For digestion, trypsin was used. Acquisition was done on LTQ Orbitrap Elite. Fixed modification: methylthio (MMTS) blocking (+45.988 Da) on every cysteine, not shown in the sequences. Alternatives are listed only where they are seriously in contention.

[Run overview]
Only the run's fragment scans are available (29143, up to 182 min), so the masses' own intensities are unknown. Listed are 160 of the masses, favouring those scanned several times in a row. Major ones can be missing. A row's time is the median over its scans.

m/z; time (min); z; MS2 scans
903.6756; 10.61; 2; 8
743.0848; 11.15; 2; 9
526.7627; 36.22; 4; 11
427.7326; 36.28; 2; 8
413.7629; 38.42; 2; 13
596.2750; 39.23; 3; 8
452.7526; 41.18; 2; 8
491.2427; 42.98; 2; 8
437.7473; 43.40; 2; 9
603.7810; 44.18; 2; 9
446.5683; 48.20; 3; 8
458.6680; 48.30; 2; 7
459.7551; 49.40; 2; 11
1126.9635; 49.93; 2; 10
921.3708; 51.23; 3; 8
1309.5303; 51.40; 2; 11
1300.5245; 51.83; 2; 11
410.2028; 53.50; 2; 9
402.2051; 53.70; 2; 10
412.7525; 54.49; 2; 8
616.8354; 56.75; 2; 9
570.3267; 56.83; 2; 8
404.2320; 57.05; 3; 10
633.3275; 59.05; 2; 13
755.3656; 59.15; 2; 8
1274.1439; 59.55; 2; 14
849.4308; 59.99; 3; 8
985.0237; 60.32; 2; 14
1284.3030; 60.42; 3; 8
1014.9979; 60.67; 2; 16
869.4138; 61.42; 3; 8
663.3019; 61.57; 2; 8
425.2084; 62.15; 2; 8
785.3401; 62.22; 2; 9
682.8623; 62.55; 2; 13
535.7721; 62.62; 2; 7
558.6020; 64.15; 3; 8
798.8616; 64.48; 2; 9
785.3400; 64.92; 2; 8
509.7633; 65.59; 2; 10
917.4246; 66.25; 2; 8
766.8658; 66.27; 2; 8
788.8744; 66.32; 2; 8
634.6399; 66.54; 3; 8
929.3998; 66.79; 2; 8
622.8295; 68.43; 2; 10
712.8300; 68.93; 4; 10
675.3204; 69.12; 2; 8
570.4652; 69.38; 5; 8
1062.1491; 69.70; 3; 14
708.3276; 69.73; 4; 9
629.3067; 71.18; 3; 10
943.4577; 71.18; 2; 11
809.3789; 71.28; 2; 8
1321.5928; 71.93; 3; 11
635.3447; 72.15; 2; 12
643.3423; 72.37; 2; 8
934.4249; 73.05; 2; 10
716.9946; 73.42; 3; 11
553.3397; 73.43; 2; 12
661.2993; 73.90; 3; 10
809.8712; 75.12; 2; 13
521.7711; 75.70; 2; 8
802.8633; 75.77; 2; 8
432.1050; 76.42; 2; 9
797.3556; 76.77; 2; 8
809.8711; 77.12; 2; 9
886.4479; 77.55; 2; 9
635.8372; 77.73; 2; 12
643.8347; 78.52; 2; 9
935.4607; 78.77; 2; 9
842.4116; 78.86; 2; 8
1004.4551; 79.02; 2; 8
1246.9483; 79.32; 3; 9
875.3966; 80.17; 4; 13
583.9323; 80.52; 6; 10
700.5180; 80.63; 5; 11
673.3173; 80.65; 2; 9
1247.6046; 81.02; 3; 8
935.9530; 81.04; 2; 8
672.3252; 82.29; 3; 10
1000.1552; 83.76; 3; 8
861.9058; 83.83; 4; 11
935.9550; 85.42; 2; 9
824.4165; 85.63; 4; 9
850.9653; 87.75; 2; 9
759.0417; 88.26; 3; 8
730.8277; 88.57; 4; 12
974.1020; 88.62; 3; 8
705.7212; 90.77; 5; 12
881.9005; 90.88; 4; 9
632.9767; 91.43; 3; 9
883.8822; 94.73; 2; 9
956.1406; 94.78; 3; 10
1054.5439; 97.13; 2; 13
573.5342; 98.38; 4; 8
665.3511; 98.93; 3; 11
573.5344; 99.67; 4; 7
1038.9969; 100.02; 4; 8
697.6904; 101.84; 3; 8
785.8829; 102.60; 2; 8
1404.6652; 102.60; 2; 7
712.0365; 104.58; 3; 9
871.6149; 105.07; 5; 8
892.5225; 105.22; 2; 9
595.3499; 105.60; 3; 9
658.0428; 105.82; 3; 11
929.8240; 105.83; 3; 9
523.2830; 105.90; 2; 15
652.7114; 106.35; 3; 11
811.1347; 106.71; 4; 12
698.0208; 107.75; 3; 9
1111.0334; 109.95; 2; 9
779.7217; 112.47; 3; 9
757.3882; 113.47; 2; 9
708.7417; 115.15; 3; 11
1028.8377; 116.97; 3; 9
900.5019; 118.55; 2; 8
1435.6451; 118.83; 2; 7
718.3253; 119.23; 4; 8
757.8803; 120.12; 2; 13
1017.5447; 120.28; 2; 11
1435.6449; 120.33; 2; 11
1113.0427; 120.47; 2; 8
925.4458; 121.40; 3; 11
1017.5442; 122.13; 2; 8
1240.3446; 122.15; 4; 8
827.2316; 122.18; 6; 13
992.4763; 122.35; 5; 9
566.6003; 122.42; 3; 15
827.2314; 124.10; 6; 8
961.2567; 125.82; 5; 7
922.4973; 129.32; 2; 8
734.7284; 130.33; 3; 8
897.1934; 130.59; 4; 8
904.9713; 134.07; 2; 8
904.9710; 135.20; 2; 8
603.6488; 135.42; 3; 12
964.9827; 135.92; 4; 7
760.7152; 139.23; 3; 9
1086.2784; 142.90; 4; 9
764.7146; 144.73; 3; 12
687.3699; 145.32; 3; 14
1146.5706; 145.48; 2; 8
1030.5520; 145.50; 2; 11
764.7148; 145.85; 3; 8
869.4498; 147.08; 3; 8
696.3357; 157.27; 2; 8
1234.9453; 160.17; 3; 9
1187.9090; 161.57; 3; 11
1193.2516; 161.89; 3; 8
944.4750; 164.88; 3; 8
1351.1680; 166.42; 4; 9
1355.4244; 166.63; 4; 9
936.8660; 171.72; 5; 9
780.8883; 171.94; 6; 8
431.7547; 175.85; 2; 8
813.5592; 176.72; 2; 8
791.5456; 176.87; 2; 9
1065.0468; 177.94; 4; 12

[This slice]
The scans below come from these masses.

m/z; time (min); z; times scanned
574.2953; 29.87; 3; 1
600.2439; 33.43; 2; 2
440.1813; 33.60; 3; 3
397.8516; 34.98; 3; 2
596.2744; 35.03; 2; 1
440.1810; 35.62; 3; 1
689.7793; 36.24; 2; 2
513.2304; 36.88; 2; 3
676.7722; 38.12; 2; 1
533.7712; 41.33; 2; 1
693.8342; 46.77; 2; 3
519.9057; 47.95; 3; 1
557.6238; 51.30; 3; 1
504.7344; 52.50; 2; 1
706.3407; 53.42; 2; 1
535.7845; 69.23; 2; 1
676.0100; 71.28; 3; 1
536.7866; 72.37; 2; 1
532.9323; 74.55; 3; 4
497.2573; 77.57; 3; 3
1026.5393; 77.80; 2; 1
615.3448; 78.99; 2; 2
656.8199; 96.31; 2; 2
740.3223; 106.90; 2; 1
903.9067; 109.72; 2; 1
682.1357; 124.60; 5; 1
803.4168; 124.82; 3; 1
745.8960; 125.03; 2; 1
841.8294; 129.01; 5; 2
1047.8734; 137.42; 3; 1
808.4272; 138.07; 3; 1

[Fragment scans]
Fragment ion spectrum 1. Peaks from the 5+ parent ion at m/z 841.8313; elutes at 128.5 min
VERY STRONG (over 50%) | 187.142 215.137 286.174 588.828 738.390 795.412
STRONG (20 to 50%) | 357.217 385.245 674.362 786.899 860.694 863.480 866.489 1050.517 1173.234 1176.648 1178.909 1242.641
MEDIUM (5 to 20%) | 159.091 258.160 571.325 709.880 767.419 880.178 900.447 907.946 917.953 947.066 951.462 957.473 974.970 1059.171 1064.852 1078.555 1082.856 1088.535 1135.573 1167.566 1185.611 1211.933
Fragment annotation:
| m/z | ion |
|---|---|
| 767.42 | y6 |
| 866.49 | y7 +V |
| 1176.65 | y10 +PNV |
| 588.83 | y10^2 |
| 674.36 | y12^2 +GN |
| 709.88 | y13^2 +A |
| 738.39 | y14^2 +G |
| 795.41 | y15^2 +N |
| 917.95 | y17^2 +NM |
| 974.97 | y18^2 +N |
| 951.46 | y25^3 |
| 1064.85 | y29^3 |
| 1088.54 | y30^3 +A |
| 1178.91 | y33^3 +GTL |
| 1211.93 | y34^3 +V |
| 215.14 | b2 +TL |
| 286.17 | b3 +A |
| 385.25 | b4 +V |
| 571.33 | b5 +W |
| 1185.61 | b22^2 |
| 1242.64 | b23^2 +N |
| 786.90 | y15-17^2 |
| 187.14 | a2 |
| 159.09 | imm. W |
Possible sequences:
1. TLAVWVGTLAGGILHHTTYTYNNMNGAGNPNVVQNIQHK with an M+1 precursor	strong, 90%

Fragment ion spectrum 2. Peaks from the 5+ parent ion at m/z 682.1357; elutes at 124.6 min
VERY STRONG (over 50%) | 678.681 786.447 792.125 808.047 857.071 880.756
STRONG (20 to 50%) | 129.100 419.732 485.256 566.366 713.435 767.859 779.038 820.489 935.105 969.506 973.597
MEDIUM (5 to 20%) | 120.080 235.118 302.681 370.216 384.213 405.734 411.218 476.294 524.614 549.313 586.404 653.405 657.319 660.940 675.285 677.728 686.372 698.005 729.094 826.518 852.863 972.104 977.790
Fragment annotation:
| m/z | ion |
|---|---|
| 549.31 | y4 |
| 686.37 | y5 +H |
| 969.51 | y7 +PW |
| 485.26 | y7^2 |
| 657.32 | y10^2 +SQE |
| 698.01 | y16^3 |
| 779.04 | y18^3 +GW |
| 808.05 | y19^3 +S |
| 857.07 | y20^3 +F |
| 880.76 | y21^3 +A |
| 935.11 | y22^3 +Y |
| 977.79 | y23^3 +Q |
| 476.29 | b4 |
| 302.68 | b5^2 +Q |
| 384.21 | b6^2 +Y |
| 419.73 | b7^2 +A |
| 411.22 | b7-17^2 |
| 235.12 | internal PH |
| 120.08 | imm. F |
Possible sequences:
1. KLPHQYAFSGWFRWSAMSQEPWHNIFR	strong, 90%

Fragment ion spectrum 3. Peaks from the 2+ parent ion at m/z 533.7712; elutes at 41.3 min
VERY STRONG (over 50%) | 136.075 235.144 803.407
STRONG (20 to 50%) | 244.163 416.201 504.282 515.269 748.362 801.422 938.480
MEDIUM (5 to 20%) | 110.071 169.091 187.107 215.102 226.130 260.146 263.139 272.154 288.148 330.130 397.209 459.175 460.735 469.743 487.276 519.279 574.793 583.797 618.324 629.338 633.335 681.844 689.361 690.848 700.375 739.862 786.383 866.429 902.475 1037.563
Fragment annotation:
| m/z | ion |
|---|---|
| 244.16 | y2 +PK |
| 504.28 | y4 +PY |
| 618.32 | y5 +N |
| 689.36 | y6 +A |
| 803.41 | y7 +N |
| 902.48 | y8 +V |
| 263.14 | b2 +YV |
| 786.38 | y7-17 |
| 235.14 | a2 |
| 136.08 | imm. Y |
Possible sequences:
1. YVNANPYPK with an M+1 precursor	very strong, 99%

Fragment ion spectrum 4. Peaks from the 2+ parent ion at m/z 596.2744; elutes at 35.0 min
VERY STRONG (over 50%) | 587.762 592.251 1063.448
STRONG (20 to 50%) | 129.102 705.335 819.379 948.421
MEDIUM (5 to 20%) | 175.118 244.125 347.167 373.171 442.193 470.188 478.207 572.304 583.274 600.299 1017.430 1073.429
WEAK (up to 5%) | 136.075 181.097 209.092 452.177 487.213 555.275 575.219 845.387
Fragment annotation:
| m/z | ion |
|---|---|
| 175.12 | y1 +R |
| 347.17 | y3 +GD |
| 478.21 | y4 +M |
| 592.25 | y5 +N |
| 705.34 | y6 +I |
| 819.38 | y7 +N |
| 948.42 | y8 +E |
| 1063.45 | y9 +D |
| 373.17 | b3 +KDE |
| 487.21 | b4 +N |
| 600.30 | b5 +I |
| 845.39 | b7 +NM |
| 1017.43 | b9 +GD |
| 575.22 | y5-17 |
| 470.19 | b4-17 |
| 583.27 | b5-17 |
| 572.30 | a5 |
| 587.76 | prec-17^2 |
Possible sequences:
1. KDENINMGDR	very strong, 99%

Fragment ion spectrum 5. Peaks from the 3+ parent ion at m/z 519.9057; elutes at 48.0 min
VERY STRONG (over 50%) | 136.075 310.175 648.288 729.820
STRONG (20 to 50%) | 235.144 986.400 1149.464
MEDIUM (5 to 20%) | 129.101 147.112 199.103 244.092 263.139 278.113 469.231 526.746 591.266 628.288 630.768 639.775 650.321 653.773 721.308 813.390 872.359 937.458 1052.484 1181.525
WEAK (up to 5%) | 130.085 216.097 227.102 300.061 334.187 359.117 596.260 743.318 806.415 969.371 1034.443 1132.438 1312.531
Fragment annotation:
| m/z | ion |
|---|---|
| 147.11 | y1 +K |
| 310.18 | y2 +Y |
| 650.32 | y5 +PQD |
| 806.42 | y6 +R |
| 937.46 | y7 +M |
| 469.23 | y7^2 |
| 1052.48 | y8 +D |
| 526.75 | y8^2 |
| 1181.53 | y9 +E |
| 591.27 | y9^2 |
| 648.29 | y10^2 +N |
| 729.82 | y11^2 +Y |
| 263.14 | b2 +VY |
| 129.10 | y1-18 |
| 130.09 | y1-17 |
| 639.78 | y10-17^2 |
| 721.31 | y11-17^2 |
| 235.14 | a2 |
| 216.10 | internal NE-28 |
| 244.09 | internal NE |
| 278.11 | internal YN |
| 359.12 | internal NED |
| 136.08 | imm. Y |
Possible sequences:
1. VYNEDMRPQDYK	very strong, 99%

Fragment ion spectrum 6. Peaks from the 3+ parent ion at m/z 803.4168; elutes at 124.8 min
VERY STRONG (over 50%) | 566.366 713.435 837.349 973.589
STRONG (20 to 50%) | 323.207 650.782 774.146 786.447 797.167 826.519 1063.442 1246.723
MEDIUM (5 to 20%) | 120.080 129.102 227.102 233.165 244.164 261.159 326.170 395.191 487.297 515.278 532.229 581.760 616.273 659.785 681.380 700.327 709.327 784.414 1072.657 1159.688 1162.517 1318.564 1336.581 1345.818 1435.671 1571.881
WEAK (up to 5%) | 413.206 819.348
Fragment annotation:
| m/z | ion |
|---|---|
| 244.16 | y2 +PK |
| 566.37 | y5 +PPK |
| 713.44 | y6 +F |
| 826.52 | y7 +I |
| 973.59 | y8 +F |
| 487.30 | y8^2 |
| 1072.66 | y9 +V |
| 1159.69 | y10 +S |
| 1246.72 | y11 +S |
| 1571.88 | y14 +PEV |
| 786.45 | y14^2 |
| 837.35 | b7 |
| 1063.44 | b9 +PE |
| 532.23 | b9^2 |
| 1162.52 | b10 +V |
| 581.76 | b10^2 |
| 1336.58 | b12 +SS |
| 129.10 | y1-18 |
| 616.27 | b11-18^2 |
| 1318.56 | b12-18 |
| 659.79 | b12-18^2 |
| 709.33 | b13-18^2 |
| 227.10 | internal PE |
| 233.17 | internal FI-28 |
| 261.16 | internal FI |
| 323.21 | internal PPK |
| 326.17 | internal VPE |
| 413.21 | internal PEVS |
| 120.08 | imm. F |
Possible sequences:
1. KPCICTVPEVSSVFIFPPKPK	very strong, 99%

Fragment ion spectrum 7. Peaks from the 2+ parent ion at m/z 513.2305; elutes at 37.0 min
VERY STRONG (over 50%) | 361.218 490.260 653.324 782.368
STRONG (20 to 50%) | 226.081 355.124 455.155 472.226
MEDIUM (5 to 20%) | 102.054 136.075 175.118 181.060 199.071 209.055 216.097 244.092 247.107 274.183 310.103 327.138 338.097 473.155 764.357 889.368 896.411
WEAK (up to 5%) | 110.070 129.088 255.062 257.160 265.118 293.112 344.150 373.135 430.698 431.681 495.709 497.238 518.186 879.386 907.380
Fragment annotation:
| m/z | ion |
|---|---|
| 175.12 | y1 +R |
| 274.18 | y2 +V |
| 361.22 | y3 +S |
| 490.26 | y4 +E |
| 653.32 | y5 +Y |
| 782.37 | y6 +E |
| 896.41 | y7 +N |
| 244.09 | b2 +EN |
| 373.14 | b3 +E |
| 257.16 | y2-17 |
| 764.36 | y6-18 |
| 879.39 | y7-17 |
| 226.08 | b2-18 |
| 355.12 | b3-18 |
| 518.19 | b4-18 |
| 102.05 | a1 |
| 216.10 | a2 |
| 265.12 | internal EY-28 |
| 293.11 | internal EY |
| 136.08 | imm. Y |
Possible sequences:
1. ENEYESVR	very strong, 99%

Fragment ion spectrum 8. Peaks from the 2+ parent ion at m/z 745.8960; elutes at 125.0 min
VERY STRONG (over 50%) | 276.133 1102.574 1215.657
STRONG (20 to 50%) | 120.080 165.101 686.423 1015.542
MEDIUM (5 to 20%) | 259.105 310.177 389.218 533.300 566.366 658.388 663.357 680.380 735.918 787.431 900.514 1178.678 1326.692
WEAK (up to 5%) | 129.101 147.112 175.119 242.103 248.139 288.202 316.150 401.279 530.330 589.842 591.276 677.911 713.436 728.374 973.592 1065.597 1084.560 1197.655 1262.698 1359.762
Fragment annotation:
| m/z | ion |
|---|---|
| 175.12 | y1 +R |
| 288.20 | y2 +L |
| 530.33 | y4 +EI |
| 658.39 | y5 +Q |
| 787.43 | y6 +E |
| 900.51 | y7 +L |
| 1015.54 | y8 +D |
| 1102.57 | y9 +S |
| 1215.66 | y10 +I |
| 276.13 | b2 +FQ |
| 389.22 | b3 +I |
| 591.28 | b5 +SD |
| 1084.56 | y9-18 |
| 1197.66 | y10-18 |
| 1326.69 | y11-17 |
| 663.36 | y11-18^2 |
| 259.11 | b2-17 |
| 248.14 | a2 |
| 316.15 | internal ISD |
| 120.08 | imm. F |
Possible sequences:
1. FQISDLEQEILR	very strong, 99%

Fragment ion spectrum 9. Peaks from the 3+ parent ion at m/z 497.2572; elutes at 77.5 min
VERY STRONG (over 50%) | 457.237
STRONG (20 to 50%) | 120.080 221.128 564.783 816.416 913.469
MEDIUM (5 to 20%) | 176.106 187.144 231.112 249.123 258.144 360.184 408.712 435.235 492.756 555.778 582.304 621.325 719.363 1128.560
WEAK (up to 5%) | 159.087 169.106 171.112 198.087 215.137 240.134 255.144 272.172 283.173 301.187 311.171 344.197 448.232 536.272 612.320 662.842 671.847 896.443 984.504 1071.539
Fragment annotation:
| m/z | ion |
|---|---|
| 272.17 | y2 +PR |
| 435.24 | y3 +Y |
| 582.30 | y4 +F |
| 719.36 | y5 +H |
| 360.18 | y5^2 |
| 816.42 | y6 +P |
| 408.71 | y6^2 |
| 913.47 | y7 +P |
| 457.24 | y7^2 |
| 984.50 | y8 +A |
| 492.76 | y8^2 |
| 1071.54 | y9 +S |
| 536.27 | y9^2 |
| 1128.56 | y10 +G |
| 564.78 | y10^2 |
| 621.33 | y11^2 +L |
| 671.85 | y12^2 +T |
| 448.23 | y12^3 |
| 249.12 | b2 +FT |
| 255.14 | y2-17 |
| 896.44 | y7-17 |
| 555.78 | y10-18^2 |
| 612.32 | y11-18^2 |
| 662.84 | y12-18^2 |
| 231.11 | b2-18 |
| 344.20 | b3-18 |
| 221.13 | a2 |
| 171.11 | internal LG |
| 240.13 | internal LGS-18 |
| 258.14 | internal LGS |
| 120.08 | imm. F |
Possible sequences:
1. FTLGSAPPHFYPR	very strong, 99%

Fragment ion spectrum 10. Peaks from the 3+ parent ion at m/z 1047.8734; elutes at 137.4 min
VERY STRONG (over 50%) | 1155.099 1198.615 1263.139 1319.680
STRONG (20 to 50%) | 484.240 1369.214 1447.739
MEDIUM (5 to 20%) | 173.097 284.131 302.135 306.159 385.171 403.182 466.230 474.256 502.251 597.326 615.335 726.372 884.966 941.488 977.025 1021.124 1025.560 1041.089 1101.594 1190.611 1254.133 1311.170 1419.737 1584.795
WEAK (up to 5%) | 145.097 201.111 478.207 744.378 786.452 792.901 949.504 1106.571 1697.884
Fragment annotation:
| m/z | ion |
|---|---|
| 306.16 | y2 +MR |
| 478.21 | y4 +GD |
| 1447.74 | y13 |
| 1584.80 | y14 +H |
| 792.90 | y14^2 |
| 1697.88 | y15 +I |
| 884.97 | y16^2 +A |
| 977.03 | y18^2 +AL |
| 302.14 | b3 +TAE |
| 403.18 | b4 +T |
| 502.25 | b5 +V |
| 615.34 | b6 +L |
| 744.38 | b7 +E |
| 1190.61 | y22-17^2 |
| 1311.17 | y24-18^2 |
| 385.17 | b4-18 |
| 484.24 | b5-18 |
| 597.33 | b6-18 |
| 726.37 | b7-18 |
| 145.10 | a2 |
| 474.26 | a5 |
Possible sequences:
1. TAETVLESPM[Oxidation]LALAIHPLNSQVFAIGDMR with an M+1 precursor	moderate, 80%
2. TAETVLESP[Oxidation]MLALAIHPLNSQVFAIGDMR with an M+1 precursor	very weak, 5%
Positional isomers that this scan does not fully resolve.

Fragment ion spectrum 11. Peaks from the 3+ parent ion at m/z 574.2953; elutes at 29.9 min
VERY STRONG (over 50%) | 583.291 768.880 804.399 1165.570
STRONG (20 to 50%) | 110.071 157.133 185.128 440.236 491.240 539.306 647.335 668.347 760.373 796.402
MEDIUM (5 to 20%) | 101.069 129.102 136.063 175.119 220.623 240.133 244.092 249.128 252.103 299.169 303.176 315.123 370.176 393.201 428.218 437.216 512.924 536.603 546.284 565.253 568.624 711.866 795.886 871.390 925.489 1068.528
Fragment annotation:
| m/z | ion |
|---|---|
| 175.12 | y1 +R |
| 303.18 | y2 +Q |
| 440.24 | y3 +H |
| 220.62 | y3^2 |
| 539.31 | y4 +V |
| 668.35 | y5 +E |
| 796.40 | y6 +Q |
| 491.24 | y8^2 +GQ |
| 1068.53 | y9 +S |
| 1165.57 | y10 +P |
| 583.29 | y10^2 |
| 647.34 | y11^2 +K |
| 711.87 | y12^2 +E |
| 768.88 | y13^2 +N |
| 512.92 | y13^3 |
| 804.40 | y14^2 +A |
| 536.60 | y14^3 |
| 185.13 | b2 +IA |
| 299.17 | b3 +N |
| 428.22 | b4 +E |
| 925.49 | b9 |
| 760.37 | y13-17^2 |
| 795.89 | y14-17^2 |
| 157.13 | a2 |
| 568.62 | prec-17^3 |
| 244.09 | internal NE |
| 110.07 | imm. H |
Possible sequences:
1. IANEKPSGQQEVHQR	very strong, 99%

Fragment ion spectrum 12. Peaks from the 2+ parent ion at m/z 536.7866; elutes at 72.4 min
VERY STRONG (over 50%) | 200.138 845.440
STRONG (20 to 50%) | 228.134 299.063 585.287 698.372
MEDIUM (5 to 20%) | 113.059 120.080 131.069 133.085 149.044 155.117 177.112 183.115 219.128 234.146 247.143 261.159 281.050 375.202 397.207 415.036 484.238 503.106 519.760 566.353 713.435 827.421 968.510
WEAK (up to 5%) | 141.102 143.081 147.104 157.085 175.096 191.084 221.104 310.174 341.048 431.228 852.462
Fragment annotation:
| m/z | ion |
|---|---|
| 234.15 | y2 +SK |
| 397.21 | y3 +Y |
| 484.24 | y4 +S |
| 585.29 | y5 +T |
| 698.37 | y6 +L |
| 845.44 | y7 +F |
| 228.13 | b2 +NI |
| 375.20 | b3 +F |
| 827.42 | y7-18 |
| 200.14 | a2 |
| 261.16 | internal IF |
| 120.08 | imm. F |
Possible sequences:
1. NIFLTSYSK	strong, 95%

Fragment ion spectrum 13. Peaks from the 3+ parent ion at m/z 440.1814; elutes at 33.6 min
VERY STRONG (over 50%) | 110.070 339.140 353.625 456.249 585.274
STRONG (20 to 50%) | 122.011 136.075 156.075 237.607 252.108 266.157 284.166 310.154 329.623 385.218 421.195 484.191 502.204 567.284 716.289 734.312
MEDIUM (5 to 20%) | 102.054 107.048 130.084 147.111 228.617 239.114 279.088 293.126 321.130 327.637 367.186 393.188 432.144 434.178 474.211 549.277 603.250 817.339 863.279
Fragment annotation:
| m/z | ion |
|---|---|
| 147.11 | y1 +K |
| 284.17 | y2 +H |
| 385.22 | y3 +T |
| 456.25 | y4 +A |
| 567.28 | y5 +E[Dehydrated] |
| 716.29 | y6 +C |
| 817.34 | y7 +T |
| 252.11 | b2 +HN |
| 339.14 | b3 +S |
| 502.20 | b4 +Y |
| 603.25 | b5 +T |
| 863.28 | b7 +CE[Dehydrated] |
| 432.14 | b7^2 |
| 130.08 | y1-17 |
| 549.28 | y5-18 |
| 321.13 | b3-18 |
| 484.19 | b4-18 |
| 293.13 | b5-18^2 |
| 474.21 | a4 |
| 434.18 | prec-18^3 |
| 239.11 | internal TH |
| 110.07 | imm. H |
| 136.08 | imm. Y |
Possible sequences:
1. HNSYTCE[Dehydrated]ATHK	strong, 90%

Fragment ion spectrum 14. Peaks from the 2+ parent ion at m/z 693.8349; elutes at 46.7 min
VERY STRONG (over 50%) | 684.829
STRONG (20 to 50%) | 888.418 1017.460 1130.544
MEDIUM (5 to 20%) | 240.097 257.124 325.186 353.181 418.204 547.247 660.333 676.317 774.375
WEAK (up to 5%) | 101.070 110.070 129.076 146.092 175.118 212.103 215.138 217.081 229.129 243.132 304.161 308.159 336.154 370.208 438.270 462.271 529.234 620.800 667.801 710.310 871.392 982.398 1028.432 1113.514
Fragment annotation:
| m/z | ion |
|---|---|
| 175.12 | y1 +R |
| 304.16 | y2 +E |
| 418.20 | y3 +N |
| 547.25 | y4 +E |
| 660.33 | y5 +L |
| 774.38 | y6 +N |
| 888.42 | y7 +N |
| 1017.46 | y8 +E |
| 1130.54 | y9 +L |
| 257.12 | b2 +QQ |
| 370.21 | b3 +L |
| 529.23 | y4-18 |
| 871.39 | y7-17 |
| 1113.51 | y9-17 |
| 620.80 | y10-18^2 |
| 240.10 | b2-17 |
| 353.18 | b3-17 |
| 710.31 | b6-17 |
| 101.07 | a1 |
| 229.13 | a2 |
| 684.83 | prec-18^2 |
| 215.14 | internal LE-28 |
| 243.13 | internal LE |
Possible sequences:
1. QQLENNLENER	very strong, 99%

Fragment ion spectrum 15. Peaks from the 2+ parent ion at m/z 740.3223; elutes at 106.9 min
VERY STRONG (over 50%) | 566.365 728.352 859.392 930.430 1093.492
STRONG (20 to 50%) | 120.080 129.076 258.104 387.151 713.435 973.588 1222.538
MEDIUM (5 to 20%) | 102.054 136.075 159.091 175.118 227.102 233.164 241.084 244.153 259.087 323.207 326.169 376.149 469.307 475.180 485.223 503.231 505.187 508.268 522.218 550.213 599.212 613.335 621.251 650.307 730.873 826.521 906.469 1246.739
Fragment annotation:
| m/z | ion |
|---|---|
| 175.12 | y1 +R |
| 508.27 | y3 +WF |
| 728.35 | y5 +YG |
| 859.39 | y6 +M |
| 930.43 | y7 +A |
| 1093.49 | y8 +Y |
| 1222.54 | y9 +E |
| 387.15 | b4 |
| 550.21 | b5 +Y |
| 621.25 | b6 +A |
| 522.22 | a5 |
| 102.05 | imm. E |
| 120.08 | imm. F |
| 136.08 | imm. Y |
| 159.09 | imm. W |
Possible sequences:
1. GAEEYAMYGWFR	very strong, 99%

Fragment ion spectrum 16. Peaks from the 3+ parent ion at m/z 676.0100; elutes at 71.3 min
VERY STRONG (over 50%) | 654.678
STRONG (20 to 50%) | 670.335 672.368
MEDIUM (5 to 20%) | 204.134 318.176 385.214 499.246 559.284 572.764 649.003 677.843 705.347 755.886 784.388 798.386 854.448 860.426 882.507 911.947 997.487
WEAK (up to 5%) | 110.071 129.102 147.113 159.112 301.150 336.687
Fragment annotation:
| m/z | ion |
|---|---|
| 147.11 | y1 +K |
| 204.13 | y2 +G |
| 318.18 | y3 +N |
| 860.43 | y7 |
| 997.49 | y8 +H |
| 499.25 | y8^2 |
| 572.76 | y9^2 +M[Oxidation] |
| 559.28 | b5 |
| 672.37 | b6 +L |
| 336.69 | b6^2 |
| 385.21 | b7^2 +P |
| 882.51 | b8 +I |
| 705.35 | b12^2 |
| 798.39 | b13^2 +W |
| 911.95 | b15^2 +LN |
| 129.10 | y1-18 |
| 301.15 | y3-17 |
| 654.68 | prec-64^3 |
| 670.34 | prec-17^3 |
| 110.07 | imm. H |
Possible sequences:
1. RSVSELPIM[Oxidation]HQDWLNGK	very strong, 99%

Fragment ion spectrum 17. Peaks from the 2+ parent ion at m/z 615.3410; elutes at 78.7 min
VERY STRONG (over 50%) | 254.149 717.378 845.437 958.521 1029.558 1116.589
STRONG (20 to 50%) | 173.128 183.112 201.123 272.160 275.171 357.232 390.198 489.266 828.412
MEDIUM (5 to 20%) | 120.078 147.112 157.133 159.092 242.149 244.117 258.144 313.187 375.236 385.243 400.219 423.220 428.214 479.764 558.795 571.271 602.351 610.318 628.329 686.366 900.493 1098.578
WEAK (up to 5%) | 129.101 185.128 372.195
Fragment annotation:
| m/z | ion |
|---|---|
| 147.11 | y1 +K |
| 275.17 | y2 +Q |
| 390.20 | y3 +D |
| 489.27 | y4 +V |
| 602.35 | y5 +L |
| 717.38 | y6 +D |
| 845.44 | y7 +Q |
| 423.22 | y7^2 |
| 958.52 | y8 +I |
| 479.76 | y8^2 |
| 1029.56 | y9 +A |
| 1116.59 | y10 +S |
| 558.80 | y10^2 |
| 201.12 | b2 +IS |
| 272.16 | b3 +A |
| 385.24 | b4 +I |
| 628.33 | b6 +QD |
| 129.10 | y1-18 |
| 258.14 | y2-17 |
| 828.41 | y7-17 |
| 1098.58 | y10-18 |
| 183.11 | b2-18 |
| 254.15 | b3-18 |
| 610.32 | b6-18 |
| 173.13 | a2 |
| 157.13 | internal AI-28 |
| 185.13 | internal AI |
| 242.15 | internal IQ |
| 313.19 | internal AIQ |
| 400.22 | internal SAIQ |
| 428.21 | internal AIQD |
Possible sequences:
1. ISAIQDLVDQK	very strong, 99%

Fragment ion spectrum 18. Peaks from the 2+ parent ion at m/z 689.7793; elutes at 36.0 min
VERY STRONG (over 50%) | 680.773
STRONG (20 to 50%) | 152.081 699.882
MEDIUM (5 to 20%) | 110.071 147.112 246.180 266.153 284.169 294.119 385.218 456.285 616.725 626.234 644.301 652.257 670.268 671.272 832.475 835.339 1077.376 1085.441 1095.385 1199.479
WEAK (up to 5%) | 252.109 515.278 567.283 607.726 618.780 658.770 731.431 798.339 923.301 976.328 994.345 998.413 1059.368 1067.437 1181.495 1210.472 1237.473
Relative to scan 13, this peptide measures about 60.02 Da heavier. Shared peaks include that scan's y1, y2 and y3. Shifted by that mass: that scan's b7 to 923.30.
Fragment annotation:
| m/z | ion |
|---|---|
| 147.11 | y1 +K |
| 284.17 | y2 +H |
| 385.22 | y3 +T |
| 835.34 | y7 |
| 998.41 | y8 +Y |
| 1085.44 | y9 +S |
| 1199.48 | y10 +N |
| 294.12 | b2 +[Acetyl]-HN |
| 923.30 | b7 |
| 994.35 | b8 +A |
| 1095.39 | b9 +T |
| 616.73 | b10^2 +H |
| 567.28 | y5-18 |
| 976.33 | b8-18 |
| 1077.38 | b9-18 |
| 607.73 | b10-18^2 |
| 152.08 | a1 |
| 680.77 | prec-18^2 |
| 110.07 | imm. H |
Possible sequences:
1. [Acetyl]-HNSYTCEATHK	moderate, 75%

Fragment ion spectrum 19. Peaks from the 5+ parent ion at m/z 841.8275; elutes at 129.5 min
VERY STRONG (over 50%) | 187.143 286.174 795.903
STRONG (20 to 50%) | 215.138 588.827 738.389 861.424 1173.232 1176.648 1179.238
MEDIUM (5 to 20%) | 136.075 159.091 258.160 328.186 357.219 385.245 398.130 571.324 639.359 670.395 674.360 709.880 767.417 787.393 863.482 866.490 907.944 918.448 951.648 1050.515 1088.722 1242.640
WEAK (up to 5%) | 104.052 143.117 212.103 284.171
Fragment annotation:
| m/z | ion |
|---|---|
| 284.17 | y2 +HK |
| 639.36 | y5 +NIQ |
| 767.42 | y6 +Q |
| 866.49 | y7 +V |
| 1176.65 | y10 +PNV |
| 588.83 | y10^2 |
| 674.36 | y12^2 +GN |
| 709.88 | y13^2 +A |
| 738.39 | y14^2 +G |
| 795.90 | y15^2 +N[Deamidated] |
| 861.42 | y16^2 +M |
| 918.45 | y17^2 +N |
| 1179.24 | y33^3 |
| 215.14 | b2 +TL |
| 286.17 | b3 +A |
| 385.25 | b4 +V |
| 571.32 | b5 +W |
| 670.40 | b6 +V |
| 1242.64 | b23^2 |
| 787.39 | y15-17^2 |
| 187.14 | a2 |
| 212.10 | internal NP |
| 104.05 | imm. M |
| 136.08 | imm. Y |
| 159.09 | imm. W |
Possible sequences:
1. TLAVWVGTLAGGILHHTTYTYNNMN[Deamidated]GAGNPNVVQNIQHK	strong, 85%

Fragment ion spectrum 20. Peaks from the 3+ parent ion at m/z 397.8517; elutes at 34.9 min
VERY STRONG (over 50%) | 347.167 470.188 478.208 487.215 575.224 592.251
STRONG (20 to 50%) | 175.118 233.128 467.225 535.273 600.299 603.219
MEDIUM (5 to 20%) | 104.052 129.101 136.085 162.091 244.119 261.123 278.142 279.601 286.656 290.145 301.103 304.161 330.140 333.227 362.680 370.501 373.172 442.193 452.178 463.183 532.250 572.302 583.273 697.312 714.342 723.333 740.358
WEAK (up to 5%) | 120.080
Same neutral mass as scan 4, in a different charge state and at about the same time. The peaks in common include that scan's b3, b4, b5, y1, y3, y4 and y5.
Fragment annotation:
| m/z | ion |
|---|---|
| 175.12 | y1 +R |
| 290.15 | y2 +D |
| 347.17 | y3 +G |
| 478.21 | y4 +M |
| 592.25 | y5 +N |
| 373.17 | b3 +KDE |
| 487.22 | b4 +N |
| 600.30 | b5 +I |
| 714.34 | b6 +N |
| 330.14 | y3-17 |
| 575.22 | y5-17 |
| 470.19 | b4-17 |
| 583.27 | b5-17 |
| 697.31 | b6-17 |
| 572.30 | a5 |
| 104.05 | imm. M |
Possible sequences:
1. KDENINMGDR	very strong, 99%

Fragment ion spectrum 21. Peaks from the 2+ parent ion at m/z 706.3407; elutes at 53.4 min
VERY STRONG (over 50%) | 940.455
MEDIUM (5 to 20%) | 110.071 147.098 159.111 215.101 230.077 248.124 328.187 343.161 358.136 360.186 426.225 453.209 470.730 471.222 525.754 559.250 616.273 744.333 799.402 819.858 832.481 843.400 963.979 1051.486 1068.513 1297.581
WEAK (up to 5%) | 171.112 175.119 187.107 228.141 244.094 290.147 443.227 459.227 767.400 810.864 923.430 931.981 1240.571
Fragment annotation:
| m/z | ion |
|---|---|
| 175.12 | y1 +R |
| 290.15 | y2 +D |
| 453.21 | y3 +Y |
| 616.27 | y4 +Y |
| 744.33 | y5 +Q |
| 843.40 | y6 +V |
| 940.46 | y7 +P |
| 470.73 | y7^2 |
| 1068.51 | y8 +Q |
| 1240.57 | y10 +GD |
| 1297.58 | y11 +G |
| 171.11 | b2 +LG |
| 343.16 | b4 +GD |
| 471.22 | b5 +Q |
| 923.43 | y7-17 |
| 1051.49 | y8-17 |
| 525.75 | y8-18^2 |
| 443.23 | a5 |
| 230.08 | internal GGD |
| 244.09 | internal DQ |
| 358.14 | internal GGDQ |
Possible sequences:
1. LGGDQPVQYYDR with an M+1 precursor	very strong, 99%

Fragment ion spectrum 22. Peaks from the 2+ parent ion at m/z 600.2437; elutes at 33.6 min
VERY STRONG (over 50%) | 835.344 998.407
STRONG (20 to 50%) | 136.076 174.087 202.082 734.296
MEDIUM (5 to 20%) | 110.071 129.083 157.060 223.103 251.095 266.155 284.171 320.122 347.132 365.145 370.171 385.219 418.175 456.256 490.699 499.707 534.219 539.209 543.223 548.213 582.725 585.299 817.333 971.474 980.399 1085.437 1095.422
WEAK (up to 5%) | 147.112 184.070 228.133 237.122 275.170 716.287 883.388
Against scan 13, the neutral mass is about 119.05 Da lighter. Shared peaks include that scan's y1, y2, y3 and y4.
Fragment annotation:
| m/z | ion |
|---|---|
| 147.11 | y1 +K |
| 284.17 | y2 +H |
| 385.22 | y3 +T |
| 456.26 | y4 +A |
| 585.30 | y5 +E |
| 734.30 | y6 +C |
| 835.34 | y7 +T |
| 418.18 | y7^2 |
| 998.41 | y8 +Y |
| 499.71 | y8^2 |
| 1085.44 | y9 +S |
| 543.22 | y9^2 |
| 202.08 | b2 +NS |
| 365.15 | b3 +Y |
| 716.29 | y6-18 |
| 817.33 | y7-18 |
| 980.40 | y8-18 |
| 490.70 | y8-18^2 |
| 534.22 | y9-18^2 |
| 184.07 | b2-18 |
| 347.13 | b3-18 |
| 174.09 | a2 |
| 110.07 | imm. H |
| 136.08 | imm. Y |
Possible sequences:
1. NSYTCEATHK	very strong, 99%

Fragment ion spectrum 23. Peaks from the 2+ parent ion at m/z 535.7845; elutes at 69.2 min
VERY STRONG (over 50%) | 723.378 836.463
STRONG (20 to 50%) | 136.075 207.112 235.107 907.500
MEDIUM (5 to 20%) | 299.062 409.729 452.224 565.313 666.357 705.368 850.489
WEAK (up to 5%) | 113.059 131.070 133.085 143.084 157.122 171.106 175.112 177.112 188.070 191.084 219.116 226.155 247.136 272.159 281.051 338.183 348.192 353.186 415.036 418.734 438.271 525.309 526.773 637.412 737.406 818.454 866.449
Fragment annotation:
| m/z | ion |
|---|---|
| 338.18 | y2 +YR |
| 452.22 | y3 +N |
| 565.31 | y4 +L |
| 666.36 | y5 +T |
| 723.38 | y6 +G |
| 836.46 | y7 +I |
| 418.73 | y7^2 |
| 907.50 | y8 +A |
| 235.11 | b2 +YA |
| 348.19 | b3 +I |
| 705.37 | y6-18 |
| 353.19 | y6-18^2 |
| 818.45 | y7-18 |
| 409.73 | y7-18^2 |
| 207.11 | a2 |
| 272.16 | internal IGT |
| 136.08 | imm. Y |
Possible sequences:
1. YAIGTLNYR	very strong, 99%

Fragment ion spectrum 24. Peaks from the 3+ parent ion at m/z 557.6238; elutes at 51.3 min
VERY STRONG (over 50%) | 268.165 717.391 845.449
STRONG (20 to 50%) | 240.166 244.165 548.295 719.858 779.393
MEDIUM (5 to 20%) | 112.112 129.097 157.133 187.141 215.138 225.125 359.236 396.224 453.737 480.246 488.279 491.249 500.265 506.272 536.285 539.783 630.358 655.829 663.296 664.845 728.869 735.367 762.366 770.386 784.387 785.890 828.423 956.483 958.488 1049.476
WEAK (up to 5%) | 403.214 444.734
Fragment annotation:
| m/z | ion |
|---|---|
| 244.17 | y2 +PK |
| 958.49 | y8 |
| 536.29 | y9^2 +I |
| 664.85 | y11^2 +QE |
| 728.87 | y12^2 +Q |
| 779.39 | y13^2 +T |
| 215.14 | b2 +LT |
| 655.83 | y11-18^2 |
| 719.86 | y12-18^2 |
| 770.39 | y13-18^2 |
| 187.14 | a2 |
Possible sequences:
1. LTQQEIKDEDNLPK	strong, 90%

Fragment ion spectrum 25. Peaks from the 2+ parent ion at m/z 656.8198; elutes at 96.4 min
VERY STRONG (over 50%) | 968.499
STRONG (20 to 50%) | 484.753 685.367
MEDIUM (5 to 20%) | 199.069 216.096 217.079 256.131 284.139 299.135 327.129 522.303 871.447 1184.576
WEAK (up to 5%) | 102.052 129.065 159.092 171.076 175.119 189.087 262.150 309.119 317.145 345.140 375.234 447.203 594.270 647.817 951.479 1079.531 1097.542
Fragment annotation:
| m/z | ion |
|---|---|
| 175.12 | y1 +R |
| 262.15 | y2 +S |
| 375.23 | y3 +I |
| 522.30 | y4 +F |
| 685.37 | y5 +Y |
| 871.45 | y6 +W |
| 968.50 | y7 +P |
| 484.75 | y7^2 |
| 1097.54 | y8 +E |
| 1184.58 | y9 +S |
| 129.07 | b2 +GA |
| 216.10 | b3 +S |
| 345.14 | b4 +E |
| 951.48 | y7-17 |
| 1079.53 | y8-18 |
| 327.13 | b4-18 |
| 317.15 | a4 |
| 647.82 | prec-18^2 |
| 284.14 | internal PW |
| 447.20 | internal PWY |
| 594.27 | internal PWYF |
| 159.09 | imm. W |
Possible sequences:
1. GASEPWYFISR	very strong, 99%

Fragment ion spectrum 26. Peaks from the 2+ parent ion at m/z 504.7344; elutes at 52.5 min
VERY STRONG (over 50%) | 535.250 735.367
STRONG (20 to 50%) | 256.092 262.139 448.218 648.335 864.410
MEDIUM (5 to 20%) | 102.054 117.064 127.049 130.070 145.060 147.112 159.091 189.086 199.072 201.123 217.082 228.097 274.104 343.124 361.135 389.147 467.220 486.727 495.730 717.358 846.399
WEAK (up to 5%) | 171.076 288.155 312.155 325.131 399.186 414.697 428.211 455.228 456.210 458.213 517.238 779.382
Fragment annotation:
| m/z | ion |
|---|---|
| 147.11 | y1 +K |
| 262.14 | y2 +D |
| 448.22 | y3 +W |
| 535.25 | y4 +S |
| 648.34 | y5 +L |
| 735.37 | y6 +S |
| 864.41 | y7 +E |
| 145.06 | b2 +GS |
| 274.10 | b3 +E |
| 361.14 | b4 +S |
| 517.24 | y4-18 |
| 717.36 | y6-18 |
| 846.40 | y7-18 |
| 467.22 | y8-18^2 |
| 127.05 | b2-18 |
| 256.09 | b3-18 |
| 343.12 | b4-18 |
| 456.21 | b5-18 |
| 117.06 | a2 |
| 495.73 | prec-18^2 |
| 189.09 | internal SE-28 |
| 199.07 | internal SE-18 |
| 201.12 | internal SL |
| 217.08 | internal SE |
| 288.16 | internal SLS |
| 389.15 | internal SWD |
| 102.05 | imm. E |
| 159.09 | imm. W |
Possible sequences:
1. GSESLSWDK	very strong, 99%

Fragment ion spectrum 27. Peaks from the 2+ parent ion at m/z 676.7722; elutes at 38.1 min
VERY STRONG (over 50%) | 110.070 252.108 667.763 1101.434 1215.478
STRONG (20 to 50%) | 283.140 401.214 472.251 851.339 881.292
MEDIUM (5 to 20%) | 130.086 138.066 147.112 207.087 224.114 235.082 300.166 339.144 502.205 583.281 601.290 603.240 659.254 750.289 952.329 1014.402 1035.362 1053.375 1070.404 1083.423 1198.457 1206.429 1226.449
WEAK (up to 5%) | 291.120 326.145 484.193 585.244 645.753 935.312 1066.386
Against scan 13, the neutral mass is about 34.01 Da heavier. Shared peaks include that scan's b2, b3, b4 and y1. Moved by the same mass: scan 13's y5 to 601.29, y6 to 750.29, y7 to 851.34.
Fragment annotation:
| m/z | ion |
|---|---|
| 147.11 | y1 +K |
| 300.17 | y2 +H[Oxidation] |
| 401.21 | y3 +T |
| 472.25 | y4 +A |
| 601.29 | y5 +E |
| 750.29 | y6 +C |
| 851.34 | y7 +T |
| 1014.40 | y8 +Y |
| 1101.43 | y9 +S |
| 1215.48 | y10 +N |
| 252.11 | b2 +HN |
| 339.14 | b3 +S |
| 502.21 | b4 +Y |
| 881.29 | b7 +TCE |
| 952.33 | b8 +A |
| 1053.38 | b9 +T |
| 1206.43 | b10 +H[Oxidation] |
| 130.09 | y1-17 |
| 283.14 | y2-17 |
| 583.28 | y5-18 |
| 1083.42 | y9-18 |
| 1198.46 | y10-17 |
| 235.08 | b2-17 |
| 484.19 | b4-18 |
| 585.24 | b5-18 |
| 1035.36 | b9-18 |
| 224.11 | a2 |
| 667.76 | prec-18^2 |
| 326.15 | internal ATH[Oxidation] |
| 110.07 | imm. H |
Possible sequences:
1. HNSYTCEATH[Oxidation]K	strong, 90%

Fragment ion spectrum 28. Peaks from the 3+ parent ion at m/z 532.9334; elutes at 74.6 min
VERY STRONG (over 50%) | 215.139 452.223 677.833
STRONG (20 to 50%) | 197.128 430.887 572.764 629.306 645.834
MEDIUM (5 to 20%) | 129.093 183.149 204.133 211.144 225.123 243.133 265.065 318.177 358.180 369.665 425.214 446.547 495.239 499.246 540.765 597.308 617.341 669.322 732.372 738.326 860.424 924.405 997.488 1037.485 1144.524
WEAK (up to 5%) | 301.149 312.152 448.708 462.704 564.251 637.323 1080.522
Compared with scan 16, the neutral mass is about 429.23 Da lighter. The peaks in common include scan 16's y2, y3, y7, y8, y8^2 and y9^2. Shifted by that mass: that scan's b6 to 243.13 (b2 here).
Fragment annotation:
| m/z | ion |
|---|---|
| 204.13 | y2 +GK |
| 318.18 | y3 +N |
| 617.34 | y5 +WL |
| 732.37 | y6 +D |
| 860.42 | y7 +Q |
| 997.49 | y8 +H |
| 499.25 | y8^2 |
| 1144.52 | y9 +M[Oxidation] |
| 572.76 | y9^2 |
| 629.31 | y10^2 +I |
| 677.83 | y11^2 +P |
| 452.22 | y11^3 |
| 243.13 | b2 +EL |
| 301.15 | y3-17 |
| 358.18 | y6-17^2 |
| 1080.52 | y9-64 |
| 540.77 | y9-64^2 |
| 564.25 | y9-17^2 |
| 597.31 | y10-64^2 |
| 645.83 | y11-64^2 |
| 669.32 | y11-17^2 |
| 225.12 | b2-18 |
| 215.14 | a2 |
| 183.15 | internal LP-28 |
| 211.14 | internal LP |
| 495.24 | internal PIM[Oxidation]H |
| 738.33 | internal PIM[Oxidation]HQD |
Possible sequences:
1. ELPIM[Oxidation]HQDWLNGK	very strong, 99%

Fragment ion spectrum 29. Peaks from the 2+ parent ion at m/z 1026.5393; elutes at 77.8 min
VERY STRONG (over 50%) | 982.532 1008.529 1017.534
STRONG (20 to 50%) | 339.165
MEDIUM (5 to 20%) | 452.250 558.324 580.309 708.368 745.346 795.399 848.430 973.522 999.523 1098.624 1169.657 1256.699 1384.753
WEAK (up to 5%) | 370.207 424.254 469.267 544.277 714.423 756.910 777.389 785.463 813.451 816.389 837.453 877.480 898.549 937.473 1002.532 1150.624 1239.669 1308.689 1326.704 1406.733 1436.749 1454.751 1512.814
Fragment annotation:
| m/z | ion |
|---|---|
| 558.32 | y6 |
| 714.42 | y7 +K[Formyl] |
| 1239.67 | y12 |
| 1326.70 | y13 +S |
| 1454.75 | y14 +Q |
| 1308.69 | y13-18 |
| 1436.75 | y14-18 |
| 339.17 | b3-18 |
| 452.25 | b4-18 |
| 580.31 | b5-18 |
| 708.37 | b6-18 |
| 795.40 | b7-18 |
| 816.39 | b15-17^2 |
| 1017.53 | prec-18^2 |
Possible sequences:
1. EVQLQQSGPELEK[Formyl]PGASVK	very weak, 35%

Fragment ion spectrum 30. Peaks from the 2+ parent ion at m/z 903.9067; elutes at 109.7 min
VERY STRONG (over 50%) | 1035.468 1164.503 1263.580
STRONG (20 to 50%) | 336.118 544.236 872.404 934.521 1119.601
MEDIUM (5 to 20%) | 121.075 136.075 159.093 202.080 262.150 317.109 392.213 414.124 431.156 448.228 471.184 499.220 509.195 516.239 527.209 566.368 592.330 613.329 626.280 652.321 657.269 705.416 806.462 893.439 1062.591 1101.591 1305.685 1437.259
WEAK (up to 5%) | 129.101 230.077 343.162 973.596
Fragment annotation:
| m/z | ion |
|---|---|
| 448.23 | y3 +W[Oxidation]AR |
| 652.32 | y5 +GF |
| 872.40 | y7 +GY |
| 1035.47 | y8 +Y |
| 1164.50 | y9 +E |
| 1263.58 | y10 +V |
| 202.08 | b2 +SN |
| 317.11 | b3 +D |
| 431.16 | b4 +N |
| 544.24 | b5 +L |
| 414.12 | b4-17 |
| 527.21 | b5-17 |
| 626.28 | b6-17 |
| 516.24 | a5 |
| 230.08 | internal ND |
| 343.16 | internal DNL |
| 136.08 | imm. Y |
| 159.09 | imm. W |
Possible sequences:
1. SNDNLVEYGYGFW[Oxidation]AR	weak, 45%

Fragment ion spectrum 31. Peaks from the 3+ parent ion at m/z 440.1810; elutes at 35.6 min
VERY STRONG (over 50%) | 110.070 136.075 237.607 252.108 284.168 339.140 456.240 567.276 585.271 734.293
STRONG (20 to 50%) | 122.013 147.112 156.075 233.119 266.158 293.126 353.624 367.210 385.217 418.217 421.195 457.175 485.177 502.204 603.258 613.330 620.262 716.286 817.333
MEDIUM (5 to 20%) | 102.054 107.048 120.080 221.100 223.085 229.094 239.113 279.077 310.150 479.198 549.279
Fragment annotation:
| m/z | ion |
|---|---|
| 147.11 | y1 +K |
| 284.17 | y2 +H |
| 385.22 | y3 +T |
| 716.29 | y6 +CE[Dehydrated]A |
| 817.33 | y7 +T |
| 252.11 | b2 +HN |
| 339.14 | b3 +S |
| 502.20 | b4 +Y |
| 603.26 | b5 +T |
| 367.21 | y3-18 |
| 549.28 | y5-18 |
| 485.18 | b4-17 |
| 293.13 | b5-18^2 |
| 239.11 | internal TH |
| 310.15 | internal ATH |
| 110.07 | imm. H |
| 136.08 | imm. Y |
Possible sequences:
1. HNSYTCE[Dehydrated]ATHK	weak, 45%
2. HNSYTCEAT[Dehydrated]HK	very weak, 35%
Positional isomers that this scan does not fully resolve.

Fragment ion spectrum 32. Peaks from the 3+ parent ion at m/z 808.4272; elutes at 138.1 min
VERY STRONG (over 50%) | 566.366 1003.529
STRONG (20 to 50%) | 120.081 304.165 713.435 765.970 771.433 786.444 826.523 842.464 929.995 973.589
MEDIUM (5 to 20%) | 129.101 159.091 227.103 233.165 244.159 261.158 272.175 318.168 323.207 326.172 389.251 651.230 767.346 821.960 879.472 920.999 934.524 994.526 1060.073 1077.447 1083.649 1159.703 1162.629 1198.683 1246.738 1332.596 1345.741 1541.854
Fragment annotation:
| m/z | ion |
|---|---|
| 261.16 | y2 +NK |
| 842.46 | y7 |
| 1083.65 | y9 +LK |
| 1198.68 | y10 +D |
| 1345.74 | y11 +F |
| 1541.85 | y13 +PV |
| 771.43 | y13^2 |
| 821.96 | y14^2 +T |
| 879.47 | y15^2 +D |
| 930.00 | y16^2 +T |
| 1003.53 | y17^2 +F |
| 1060.07 | y18^2 +I |
| 304.17 | b3 +VGF |
| 921.00 | y16-18^2 |
| 994.53 | y17-18^2 |
| 129.10 | a2 |
| 120.08 | imm. F |
Possible sequences:
1. VGFIFTDTPVFDLKPIIEENK with an M+1 precursor	strong, 90%

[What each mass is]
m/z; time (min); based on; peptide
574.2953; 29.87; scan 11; IANEKPSGQQEVHQR
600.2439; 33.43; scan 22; NSYTCEATHK
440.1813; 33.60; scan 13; HNSYTCE[Dehydrated]ATHK
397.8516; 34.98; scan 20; KDENINMGDR
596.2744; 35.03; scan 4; KDENINMGDR
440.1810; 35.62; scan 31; HNSYTCE[Dehydrated]ATHK (site uncertain)
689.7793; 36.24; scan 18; [Acetyl]-HNSYTCEATHK (uncertain)
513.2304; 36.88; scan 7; ENEYESVR
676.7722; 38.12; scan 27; HNSYTCEATH[Oxidation]K
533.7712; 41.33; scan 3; YVNANPYPK with an M+1 precursor
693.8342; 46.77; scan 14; QQLENNLENER
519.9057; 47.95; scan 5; VYNEDMRPQDYK
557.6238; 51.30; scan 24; LTQQEIKDEDNLPK
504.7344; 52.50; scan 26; GSESLSWDK
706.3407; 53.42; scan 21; LGGDQPVQYYDR with an M+1 precursor
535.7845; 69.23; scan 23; YAIGTLNYR
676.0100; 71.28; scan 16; RSVSELPIM[Oxidation]HQDWLNGK
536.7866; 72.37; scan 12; NIFLTSYSK
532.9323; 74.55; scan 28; ELPIM[Oxidation]HQDWLNGK
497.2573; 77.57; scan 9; FTLGSAPPHFYPR
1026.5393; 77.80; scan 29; EVQLQQSGPELEK[Formyl]PGASVK (only a guess)
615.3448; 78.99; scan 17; ISAIQDLVDQK
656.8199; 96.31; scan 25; GASEPWYFISR
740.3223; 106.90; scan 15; GAEEYAMYGWFR
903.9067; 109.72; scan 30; SNDNLVEYGYGFW[Oxidation]AR (only a guess)
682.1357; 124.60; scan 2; KLPHQYAFSGWFRWSAMSQEPWHNIFR
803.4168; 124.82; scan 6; KPCICTVPEVSSVFIFPPKPK
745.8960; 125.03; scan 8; FQISDLEQEILR
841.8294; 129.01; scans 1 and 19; TLAVWVGTLAGGILHHTTYTYNNMNGAGNPNVVQNIQHK with an M+1 precursor
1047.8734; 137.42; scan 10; TAETVLESPM[Oxidation]LALAIHPLNSQVFAIGDMR with an M+1 precursor (site uncertain)
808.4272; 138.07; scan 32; VGFIFTDTPVFDLKPIIEENK with an M+1 precursor